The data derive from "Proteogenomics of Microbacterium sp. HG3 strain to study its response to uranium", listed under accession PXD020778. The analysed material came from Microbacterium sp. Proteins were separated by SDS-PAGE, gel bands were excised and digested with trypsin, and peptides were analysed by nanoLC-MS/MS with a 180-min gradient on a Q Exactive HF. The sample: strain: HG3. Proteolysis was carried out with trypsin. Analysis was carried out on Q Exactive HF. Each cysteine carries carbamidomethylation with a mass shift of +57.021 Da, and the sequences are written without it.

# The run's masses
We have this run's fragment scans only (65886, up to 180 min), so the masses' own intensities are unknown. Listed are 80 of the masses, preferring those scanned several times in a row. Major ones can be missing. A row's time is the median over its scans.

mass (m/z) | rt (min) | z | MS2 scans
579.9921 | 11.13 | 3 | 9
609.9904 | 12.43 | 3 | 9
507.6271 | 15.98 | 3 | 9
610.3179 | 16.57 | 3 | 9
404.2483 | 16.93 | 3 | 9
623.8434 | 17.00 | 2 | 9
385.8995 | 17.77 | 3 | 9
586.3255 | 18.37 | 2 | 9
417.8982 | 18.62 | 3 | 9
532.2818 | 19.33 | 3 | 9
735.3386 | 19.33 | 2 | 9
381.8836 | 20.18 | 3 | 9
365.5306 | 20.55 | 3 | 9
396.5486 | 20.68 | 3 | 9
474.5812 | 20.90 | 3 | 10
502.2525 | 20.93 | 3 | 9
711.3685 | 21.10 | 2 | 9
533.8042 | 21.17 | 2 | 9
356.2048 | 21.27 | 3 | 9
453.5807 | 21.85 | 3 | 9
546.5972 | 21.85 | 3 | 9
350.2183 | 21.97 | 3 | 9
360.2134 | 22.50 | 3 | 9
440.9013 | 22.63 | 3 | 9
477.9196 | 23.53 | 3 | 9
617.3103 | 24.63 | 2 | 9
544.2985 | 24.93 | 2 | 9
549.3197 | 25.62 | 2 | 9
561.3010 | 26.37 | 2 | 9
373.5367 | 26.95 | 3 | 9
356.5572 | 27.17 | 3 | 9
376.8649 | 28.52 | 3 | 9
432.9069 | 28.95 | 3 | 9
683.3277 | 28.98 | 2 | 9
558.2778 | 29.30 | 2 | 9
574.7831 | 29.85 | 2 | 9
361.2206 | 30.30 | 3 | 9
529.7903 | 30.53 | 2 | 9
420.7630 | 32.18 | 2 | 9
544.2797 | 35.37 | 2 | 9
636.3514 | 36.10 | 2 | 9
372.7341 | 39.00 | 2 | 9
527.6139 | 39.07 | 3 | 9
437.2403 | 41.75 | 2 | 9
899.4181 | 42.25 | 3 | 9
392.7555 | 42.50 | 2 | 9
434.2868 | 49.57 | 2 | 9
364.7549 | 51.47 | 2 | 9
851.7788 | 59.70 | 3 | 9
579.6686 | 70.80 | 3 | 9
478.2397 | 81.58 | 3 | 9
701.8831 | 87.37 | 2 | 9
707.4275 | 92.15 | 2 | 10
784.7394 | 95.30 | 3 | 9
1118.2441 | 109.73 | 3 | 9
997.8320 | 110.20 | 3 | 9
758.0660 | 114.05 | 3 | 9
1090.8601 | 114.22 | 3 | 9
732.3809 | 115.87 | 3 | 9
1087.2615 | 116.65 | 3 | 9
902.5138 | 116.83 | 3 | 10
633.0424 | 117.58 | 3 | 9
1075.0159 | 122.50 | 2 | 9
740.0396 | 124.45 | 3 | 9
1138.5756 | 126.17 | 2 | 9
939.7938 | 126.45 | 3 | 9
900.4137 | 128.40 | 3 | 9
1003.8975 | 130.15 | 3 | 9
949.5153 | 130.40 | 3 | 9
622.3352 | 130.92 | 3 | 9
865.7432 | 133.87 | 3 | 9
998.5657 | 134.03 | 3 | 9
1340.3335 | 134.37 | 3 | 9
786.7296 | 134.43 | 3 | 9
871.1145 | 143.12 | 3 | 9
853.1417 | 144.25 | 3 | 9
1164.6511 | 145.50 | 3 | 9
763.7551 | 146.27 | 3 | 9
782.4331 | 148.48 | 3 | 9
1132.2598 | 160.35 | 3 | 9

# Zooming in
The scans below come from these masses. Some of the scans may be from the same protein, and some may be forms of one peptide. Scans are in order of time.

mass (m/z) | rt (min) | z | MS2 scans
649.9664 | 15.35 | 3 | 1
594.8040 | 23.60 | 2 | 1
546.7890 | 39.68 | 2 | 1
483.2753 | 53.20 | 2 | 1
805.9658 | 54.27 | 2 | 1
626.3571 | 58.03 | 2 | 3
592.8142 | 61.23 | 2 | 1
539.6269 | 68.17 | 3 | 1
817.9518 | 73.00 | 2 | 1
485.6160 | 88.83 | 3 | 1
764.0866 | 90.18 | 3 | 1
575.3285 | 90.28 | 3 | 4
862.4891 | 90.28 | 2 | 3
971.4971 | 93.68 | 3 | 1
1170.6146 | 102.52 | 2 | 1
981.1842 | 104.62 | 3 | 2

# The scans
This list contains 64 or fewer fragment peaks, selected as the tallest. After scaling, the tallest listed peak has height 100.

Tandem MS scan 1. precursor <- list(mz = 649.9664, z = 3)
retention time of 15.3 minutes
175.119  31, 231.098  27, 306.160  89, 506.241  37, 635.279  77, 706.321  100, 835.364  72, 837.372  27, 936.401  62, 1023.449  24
Matched peaks:
* 175.119 = y1 +R
* 306.160 = y2 +M
* 506.241 = y4 +AE
* 635.279 = y5 +E
* 706.321 = y6 +A
* 835.364 = y7 +E
* 1023.449 = y9 +ST
* 231.098 = internal TE
Best candidate: QQARPDASASTEAEAEMR
Posterior probability: 0.90

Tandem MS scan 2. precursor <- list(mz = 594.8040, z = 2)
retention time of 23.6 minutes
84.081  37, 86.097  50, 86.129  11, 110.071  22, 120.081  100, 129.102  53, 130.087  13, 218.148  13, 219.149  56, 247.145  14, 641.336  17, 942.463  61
Matched peaks:
* 641.336 = y5
* 942.463 = y8 +SDV
* 247.145 = b2 +FV
* 219.149 = a2
* 86.097 = imm L/I
* 110.071 = imm H
* 120.081 = imm F
Best candidate: FVSDVSHELR
Posterior probability: 0.60
Alternatives: anything else (confidence 0.40)
Protein: Sensor histidine kinase MtrB (F6W70_05975, A0AAD3X467, Microbacterium maritypicum), if the peptide is right

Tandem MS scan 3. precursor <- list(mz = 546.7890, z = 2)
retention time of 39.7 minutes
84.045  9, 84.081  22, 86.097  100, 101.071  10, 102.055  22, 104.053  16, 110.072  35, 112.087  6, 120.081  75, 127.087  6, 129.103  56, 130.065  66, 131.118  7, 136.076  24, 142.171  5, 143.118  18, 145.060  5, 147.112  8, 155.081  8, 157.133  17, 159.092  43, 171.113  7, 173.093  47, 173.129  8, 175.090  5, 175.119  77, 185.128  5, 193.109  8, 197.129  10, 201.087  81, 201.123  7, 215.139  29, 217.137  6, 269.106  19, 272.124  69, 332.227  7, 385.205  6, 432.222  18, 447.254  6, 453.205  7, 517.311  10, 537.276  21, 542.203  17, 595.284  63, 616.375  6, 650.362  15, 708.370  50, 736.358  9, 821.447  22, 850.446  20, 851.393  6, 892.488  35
Matched peaks:
* 175.119 = y1 +R
* 432.222 = y4 +AAD
* 595.284 = y5 +Y
* 708.370 = y6 +L
* 821.447 = y7 +L
* 892.488 = y8 +A
* 201.087 = b2 +AE
* 272.124 = b3 +A
* 385.205 = b4 +L
* 173.093 = a2
* 157.133 = internal AL-CO
* 185.128 = internal AL
* 84.045 = imm E-H2O
* 86.097 = imm L/I
* 102.055 = imm E
* 112.087 = imm R-NH3
* 136.076 = imm Y
Best candidate: AEALLYAADR
Posterior probability: 0.99
Protein: Thymidylate kinase (tmk, A0A147EUF7, Microbacterium testaceum)

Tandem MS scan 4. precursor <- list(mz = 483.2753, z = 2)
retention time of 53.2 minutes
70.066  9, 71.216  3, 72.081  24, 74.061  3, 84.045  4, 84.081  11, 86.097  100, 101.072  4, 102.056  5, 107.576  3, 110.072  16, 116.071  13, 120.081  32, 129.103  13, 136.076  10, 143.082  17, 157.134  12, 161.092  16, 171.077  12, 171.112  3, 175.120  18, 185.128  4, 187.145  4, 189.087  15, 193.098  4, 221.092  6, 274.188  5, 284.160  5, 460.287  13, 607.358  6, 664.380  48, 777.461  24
Matched peaks:
* 175.120 = y1 +R
* 460.287 = y4 +ALT
* 607.358 = y5 +F
* 664.380 = y6 +G
* 777.461 = y7 +L
* 189.087 = b2 +ST
* 171.077 = b2-H2O
* 284.160 = b3-H2O
* 161.092 = a2
* 157.134 = internal AL-CO
* 171.112 = internal LG
* 185.128 = internal AL
* 74.061 = imm T
* 86.097 = imm L/I
* 120.081 = imm F
Best candidate: STLGFALTR
Posterior probability: 0.99
Protein: ABC transporter ATP-binding protein (F6W70_04560, A0AAD3ZZP2, Microbacterium maritypicum)

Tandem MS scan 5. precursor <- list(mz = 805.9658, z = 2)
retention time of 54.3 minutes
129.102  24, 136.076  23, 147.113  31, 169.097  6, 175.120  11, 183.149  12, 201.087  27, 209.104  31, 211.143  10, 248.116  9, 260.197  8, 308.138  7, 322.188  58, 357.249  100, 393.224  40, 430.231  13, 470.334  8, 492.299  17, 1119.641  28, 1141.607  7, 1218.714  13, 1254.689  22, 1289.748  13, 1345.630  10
Matched peaks:
* 147.113 = y1 +K
* 260.197 = y2 +L
* 357.249 = y3 +P
* 470.334 = y4 +I
* 1119.641 = y11
* 1218.714 = y12 +V
* 1289.748 = y13 +A
* 322.188 = b3 +IAH
* 393.224 = b4 +A
* 492.299 = b5 +V
* 1141.607 = b12
* 1254.689 = b13 +I
* 129.102 = y1-H2O
* 183.149 = internal IP-CO
* 209.104 = internal AH
* 211.143 = internal IP
* 136.076 = imm Y
Best candidate: IAHAVSAGGYTLIPLK
Posterior probability: 0.90
Protein: SsrA-binding protein SmpB (smpB, A0ACD4B9S3, Microbacterium maritypicum)

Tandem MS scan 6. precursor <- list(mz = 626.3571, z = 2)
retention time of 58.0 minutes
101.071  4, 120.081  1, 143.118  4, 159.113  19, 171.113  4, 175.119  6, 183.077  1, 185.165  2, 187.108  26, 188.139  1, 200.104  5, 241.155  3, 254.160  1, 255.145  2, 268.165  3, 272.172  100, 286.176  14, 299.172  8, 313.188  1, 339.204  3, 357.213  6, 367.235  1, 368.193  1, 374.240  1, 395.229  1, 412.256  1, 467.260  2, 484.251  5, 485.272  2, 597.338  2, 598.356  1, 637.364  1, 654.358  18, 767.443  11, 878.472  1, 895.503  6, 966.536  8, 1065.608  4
Matched peaks:
* 175.119 = y1 +R
* 272.172 = y2 +P
* 484.251 = y4 +PD
* 597.338 = y5 +L
* 654.358 = y6 +G
* 767.443 = y7 +I
* 895.503 = y8 +Q
* 966.536 = y9 +A
* 1065.608 = y10 +V
* 187.108 = b2 +SV
* 286.176 = b3 +V
* 357.213 = b4 +A
* 485.272 = b5 +Q
* 598.356 = b6 +I
* 254.160 = y2-H2O
* 255.145 = y2-NH3
* 878.472 = y8-NH3
* 268.165 = b3-H2O
* 339.204 = b4-H2O
* 467.260 = b5-H2O
* 637.364 = b7-H2O
* 159.113 = a2
* 143.118 = internal VA-CO
* 171.113 = internal VA
* 200.104 = internal AQ
* 299.172 = internal VAQ
* 313.188 = internal AQI
* 412.256 = internal VAQI
* 101.071 = imm Q
Best candidate: SVVAQIGLPDPR
Posterior probability: 0.99

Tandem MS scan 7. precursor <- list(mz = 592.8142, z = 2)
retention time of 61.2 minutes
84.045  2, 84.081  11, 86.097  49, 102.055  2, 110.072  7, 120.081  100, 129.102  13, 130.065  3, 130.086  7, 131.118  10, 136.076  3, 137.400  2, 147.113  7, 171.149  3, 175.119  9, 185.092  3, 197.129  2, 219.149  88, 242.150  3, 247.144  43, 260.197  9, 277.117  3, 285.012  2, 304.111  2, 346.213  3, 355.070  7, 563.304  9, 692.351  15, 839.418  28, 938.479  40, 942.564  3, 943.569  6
Matched peaks:
* 147.113 = y1 +K
* 260.197 = y2 +L
* 563.304 = y5 +SSE
* 692.351 = y6 +E
* 839.418 = y7 +F
* 938.479 = y8 +V
* 247.144 = b2 +FV
* 346.213 = b3 +V
* 129.102 = y1-H2O
* 130.086 = y1-NH3
* 219.149 = a2
* 277.117 = internal FE
* 84.045 = imm E-H2O
* 84.081 = imm K-NH3
* 86.097 = imm L/I
* 102.055 = imm E
* 120.081 = imm F
Best candidate: FVVFESSELK
Posterior probability: 0.99

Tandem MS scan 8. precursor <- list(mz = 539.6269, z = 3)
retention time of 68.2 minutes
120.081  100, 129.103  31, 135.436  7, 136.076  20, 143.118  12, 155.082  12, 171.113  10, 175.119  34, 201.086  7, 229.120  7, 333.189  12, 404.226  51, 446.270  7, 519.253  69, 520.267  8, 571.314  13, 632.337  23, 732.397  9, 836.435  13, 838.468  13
Matched peaks:
* 175.119 = y1 +R
* 333.189 = y3 +GT
* 404.226 = y4 +A
* 519.253 = y5 +D
* 632.337 = y6 +L
* 836.435 = y8 +GF
* 201.086 = b2 +AE
* 571.314 = b5 +KIE
* 838.468 = b8 +IPG
* 155.082 = internal PG
* 229.120 = internal LD
* 120.081 = imm F
Best candidate: AEKIEIPGFLDAGTR
Posterior probability: 0.99
Protein: ABC transporter ATP-binding protein (F6W70_04560, A0AAD3ZZP2, Microbacterium maritypicum)

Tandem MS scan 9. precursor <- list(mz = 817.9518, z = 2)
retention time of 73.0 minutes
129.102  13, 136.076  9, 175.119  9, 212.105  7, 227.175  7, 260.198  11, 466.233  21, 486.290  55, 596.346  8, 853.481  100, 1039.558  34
Matched peaks:
* 260.198 = y2 +LK
* 486.290 = y4 +PE
* 853.481 = y8
* 1039.558 = y9 +W
* 596.346 = b6
* 129.102 = y1-H2O
* 466.233 = b5-NH3
* 212.105 = internal PN
Best candidate: LTGPNLWPAAQPELK
Posterior probability: 0.90

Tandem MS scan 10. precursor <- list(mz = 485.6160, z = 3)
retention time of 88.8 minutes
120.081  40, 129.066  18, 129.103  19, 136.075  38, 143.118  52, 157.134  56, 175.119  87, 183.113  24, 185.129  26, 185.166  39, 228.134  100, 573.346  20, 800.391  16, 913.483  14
Matched peaks:
* 175.119 = y1 +R
* 573.346 = y4 +LRE
* 129.066 = b2 +AG
* 228.134 = b3 +V
* 800.391 = y6-NH3
* 913.483 = y7-NH3
* 157.134 = internal LA-CO
* 185.129 = internal LA
Best candidate: AGVLALLEDLRER
Posterior probability: 0.80
Alternatives: anything else (confidence 0.20)
Protein: ABC transporter ATP-binding protein (F6W70_04560, A0AAD3ZZP2, Microbacterium maritypicum), if the peptide is right

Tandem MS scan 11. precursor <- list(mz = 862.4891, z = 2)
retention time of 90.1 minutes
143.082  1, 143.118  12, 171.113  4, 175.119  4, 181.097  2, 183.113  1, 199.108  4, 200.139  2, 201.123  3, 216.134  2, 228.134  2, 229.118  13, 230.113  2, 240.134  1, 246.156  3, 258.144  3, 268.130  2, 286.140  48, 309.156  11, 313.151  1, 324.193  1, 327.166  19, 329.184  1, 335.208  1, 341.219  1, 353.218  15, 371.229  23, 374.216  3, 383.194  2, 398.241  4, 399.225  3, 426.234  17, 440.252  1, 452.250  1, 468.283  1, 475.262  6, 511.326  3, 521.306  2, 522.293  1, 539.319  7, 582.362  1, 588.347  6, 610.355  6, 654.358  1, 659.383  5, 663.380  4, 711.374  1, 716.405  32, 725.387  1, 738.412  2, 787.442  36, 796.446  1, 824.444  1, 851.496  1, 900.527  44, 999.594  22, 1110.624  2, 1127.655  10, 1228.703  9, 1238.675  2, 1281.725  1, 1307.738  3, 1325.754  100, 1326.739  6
Matched peaks:
* 175.119 = y1 +R
* 246.156 = y2 +A
* 374.216 = y3 +Q
* 475.262 = y4 +T
* 588.347 = y5 +L
* 659.383 = y6 +A
* 716.405 = y7 +G
* 787.442 = y8 +A
* 900.527 = y9 +L
* 999.594 = y10 +V
* 1127.655 = y11 +Q
* 1228.703 = y12 +T
* 1325.754 = y13 +P
* 663.380 = y13^2
* 229.118 = b2 +LD
* 286.140 = b3 +G
* 399.225 = b4 +I
* 725.387 = b7 +PTQ
* 824.444 = b8 +V
* 1110.624 = y11-NH3
* 1307.738 = y13-H2O
* 268.130 = b3-H2O
* 201.123 = a2
* 258.144 = a3
* 371.229 = a4
* 143.118 = internal GI-CO
* 171.113 = internal GI
* 181.097 = internal PT-H2O
* 199.108 = internal PT
* 200.139 = internal QV-CO
* 228.134 = internal QV
* 230.113 = internal TQ
* 309.156 = internal PTQ-H2O
* 327.166 = internal PTQ
* 329.184 = internal TQV
* 341.219 = internal QVL
* 383.194 = internal DGIP
* 426.234 = internal PTQV
* 440.252 = internal IPTQ
* 539.319 = internal PTQVL
* 610.355 = internal PTQVLA
Best candidate: LDGIPTQVLAGALTQAR
Posterior probability: 0.99

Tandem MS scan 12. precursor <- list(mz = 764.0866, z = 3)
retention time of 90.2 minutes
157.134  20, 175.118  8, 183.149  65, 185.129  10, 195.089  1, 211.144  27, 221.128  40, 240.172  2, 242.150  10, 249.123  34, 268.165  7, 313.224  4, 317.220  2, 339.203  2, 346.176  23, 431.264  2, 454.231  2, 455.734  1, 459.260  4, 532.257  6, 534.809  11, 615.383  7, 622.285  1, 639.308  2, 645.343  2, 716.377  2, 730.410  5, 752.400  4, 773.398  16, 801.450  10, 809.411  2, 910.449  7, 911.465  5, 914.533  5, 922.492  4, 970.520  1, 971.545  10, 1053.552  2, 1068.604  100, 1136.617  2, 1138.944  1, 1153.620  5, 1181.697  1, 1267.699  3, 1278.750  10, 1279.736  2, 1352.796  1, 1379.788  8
Matched peaks:
* 175.118 = y1 +R
* 532.257 = y4 +PME
* 645.343 = y5 +L
* 716.377 = y6 +A
* 773.398 = y7 +G
* 910.449 = y8 +H
* 455.734 = y8^2
* 1136.617 = y10 +LL
* 185.129 = b2 +AL
* 242.150 = b3 +G
* 1153.620 = b11
* 1379.788 = b13 +LL
* 752.400 = y13-NH3^2
* 157.134 = a2
* 339.203 = internal GALP
Best candidate: ALGVDVVDRLDLLHGALPMER via the M+1 peak
Posterior probability: 0.90

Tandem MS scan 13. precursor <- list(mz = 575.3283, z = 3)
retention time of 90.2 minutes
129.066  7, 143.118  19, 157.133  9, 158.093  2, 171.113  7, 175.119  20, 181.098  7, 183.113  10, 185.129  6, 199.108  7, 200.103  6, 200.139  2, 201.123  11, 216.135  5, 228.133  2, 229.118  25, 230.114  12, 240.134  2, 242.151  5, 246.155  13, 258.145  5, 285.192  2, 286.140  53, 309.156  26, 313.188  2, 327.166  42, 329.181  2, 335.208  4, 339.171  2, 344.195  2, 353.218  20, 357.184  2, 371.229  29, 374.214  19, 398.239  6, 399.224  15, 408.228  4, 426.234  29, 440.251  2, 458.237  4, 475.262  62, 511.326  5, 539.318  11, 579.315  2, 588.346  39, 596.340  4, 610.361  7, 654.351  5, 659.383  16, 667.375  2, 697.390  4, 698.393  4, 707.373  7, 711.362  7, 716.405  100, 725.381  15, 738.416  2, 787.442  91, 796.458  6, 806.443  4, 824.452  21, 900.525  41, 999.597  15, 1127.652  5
The same neutral mass as scan 11, in a different charge state and at about the same time. Shared peaks include scan 11's y4, y5, y6, y7, y8, y9, y10 and y11.
Matched peaks:
* 175.119 = y1 +R
* 246.155 = y2 +A
* 374.214 = y3 +Q
* 475.262 = y4 +T
* 588.346 = y5 +L
* 659.383 = y6 +A
* 716.405 = y7 +G
* 787.442 = y8 +A
* 900.525 = y9 +L
* 999.597 = y10 +V
* 1127.652 = y11 +Q
* 229.118 = b2 +LD
* 286.140 = b3 +G
* 399.224 = b4 +I
* 725.381 = b7 +PTQ
* 824.452 = b8 +V
* 158.093 = y1-NH3
* 357.184 = y3-NH3
* 458.237 = y4-NH3
* 698.393 = y7-H2O
* 579.315 = b6-H2O
* 707.373 = b7-H2O
* 806.443 = b8-H2O
* 201.123 = a2
* 258.145 = a3
* 371.229 = a4
* 697.390 = a7
* 796.458 = a8
* 129.066 = internal AG
* 143.118 = internal GI-CO
* 157.133 = internal LA-CO
* 171.113 = internal GI
* 181.098 = internal PT-H2O
* 185.129 = internal LA
* 199.108 = internal PT
* 200.103 = internal QA
* 200.139 = internal QV-CO
* 228.133 = internal QV
* 230.114 = internal TQ
* 242.151 = internal LAG
* 309.156 = internal PTQ-H2O
* 313.188 = internal LAGA
* 327.166 = internal PTQ
* 329.181 = internal TQV
* 426.234 = internal PTQV
* 440.251 = internal IPTQ
* 539.318 = internal PTQVL
Best candidate: LDGIPTQVLAGALTQAR
Posterior probability: 0.99

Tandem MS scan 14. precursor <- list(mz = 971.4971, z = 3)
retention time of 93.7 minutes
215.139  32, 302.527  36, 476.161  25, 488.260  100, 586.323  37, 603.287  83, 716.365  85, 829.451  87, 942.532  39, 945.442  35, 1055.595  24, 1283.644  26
Matched peaks:
* 488.260 = y4
* 603.287 = y5 +D
* 716.365 = y6 +I
* 829.451 = y7 +L
* 942.532 = y8 +I
* 1283.644 = b12
Best candidate: HFIGSILSAQDNVSSDADLILIDGQQR
Posterior probability: 0.60
Alternatives: anything else (confidence 0.40)

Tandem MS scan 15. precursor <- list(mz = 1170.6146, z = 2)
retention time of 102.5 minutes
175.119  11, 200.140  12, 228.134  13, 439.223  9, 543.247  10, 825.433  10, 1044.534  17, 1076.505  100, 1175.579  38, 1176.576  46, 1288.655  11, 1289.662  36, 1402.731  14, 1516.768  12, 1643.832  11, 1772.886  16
Matched peaks:
* 175.119 = y1 +R
* 1076.505 = y10
* 1175.579 = y11 +V
* 1288.655 = y12 +I
* 1643.832 = y15 +QNL
* 228.134 = b2 +QV
* 825.433 = b8
* 439.223 = b4-NH3
* 200.140 = a2
* 1176.576 = y11 13C
Best candidate: QVLDLGAQNLIVPMVSSAEEAR
Posterior probability: 0.90

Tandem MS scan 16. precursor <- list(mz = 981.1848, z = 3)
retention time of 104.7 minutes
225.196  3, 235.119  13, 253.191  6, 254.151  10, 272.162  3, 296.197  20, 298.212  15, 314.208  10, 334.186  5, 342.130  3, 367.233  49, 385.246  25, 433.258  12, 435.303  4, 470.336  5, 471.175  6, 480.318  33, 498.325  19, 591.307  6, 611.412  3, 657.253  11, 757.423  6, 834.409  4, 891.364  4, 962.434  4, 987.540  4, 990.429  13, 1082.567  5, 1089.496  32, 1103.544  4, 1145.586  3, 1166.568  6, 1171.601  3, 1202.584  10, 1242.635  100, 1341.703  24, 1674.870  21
Matched peaks:
* 591.307 = y5
* 834.409 = y8 +AGD
* 1145.586 = y11 +PTL
* 1242.635 = y12 +P
* 1341.703 = y13 +V
* 1674.870 = y16 +PHV
* 298.212 = b3 +AIL
* 385.246 = b4 +S
* 498.325 = b5 +L
* 611.412 = b6 +L
* 367.233 = b4-H2O
* 480.318 = b5-H2O
* 470.336 = a5
* 235.119 = internal PH
* 296.197 = internal VVP
* 314.208 = internal ILS
* 334.186 = internal PHV
* 342.130 = internal PED
* 433.258 = internal PHVV
* 471.175 = internal PEDE
* 657.253 = internal PEDEW
Best candidate: AILSLLPEDEWPHVVPPTLAGDVESTR
Posterior probability: 0.90

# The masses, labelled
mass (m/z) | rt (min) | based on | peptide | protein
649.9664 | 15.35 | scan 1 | QQARPDASASTEAEAEMR | -
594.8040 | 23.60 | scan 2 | FVSDVSHELR (uncertain) | Sensor histidine kinase MtrB (A0AAD3X467), if the peptide is right
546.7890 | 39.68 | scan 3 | AEALLYAADR | tmk
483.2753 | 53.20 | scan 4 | STLGFALTR | ABC transporter ATP-binding protein (A0AAD3ZZP2)
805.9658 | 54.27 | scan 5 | IAHAVSAGGYTLIPLK | smpB
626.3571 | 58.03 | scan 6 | SVVAQIGLPDPR | -
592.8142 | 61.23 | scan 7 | FVVFESSELK | -
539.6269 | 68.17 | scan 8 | AEKIEIPGFLDAGTR | ABC transporter ATP-binding protein (A0AAD3ZZP2)
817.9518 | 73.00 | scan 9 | LTGPNLWPAAQPELK | -
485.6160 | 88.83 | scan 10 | AGVLALLEDLRER (uncertain) | ABC transporter ATP-binding protein (A0AAD3ZZP2), if the peptide is right
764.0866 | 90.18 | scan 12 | ALGVDVVDRLDLLHGALPMER via the M+1 peak | -
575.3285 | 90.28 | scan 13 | LDGIPTQVLAGALTQAR | -
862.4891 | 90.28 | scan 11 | LDGIPTQVLAGALTQAR | -
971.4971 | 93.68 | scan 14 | HFIGSILSAQDNVSSDADLILIDGQQR (uncertain) | -
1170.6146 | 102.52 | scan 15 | QVLDLGAQNLIVPMVSSAEEAR | -
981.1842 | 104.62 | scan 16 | AILSLLPEDEWPHVVPPTLAGDVESTR | -

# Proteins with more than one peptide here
- Scans 4 and 8: 2 peptides of ABC transporter ATP-binding protein (F6W70_04560, A0AAD3ZZP2, Microbacterium maritypicum). These scans cover residues 61-69 and 274-288 of its 575 residues. Scan 10 may belong here too.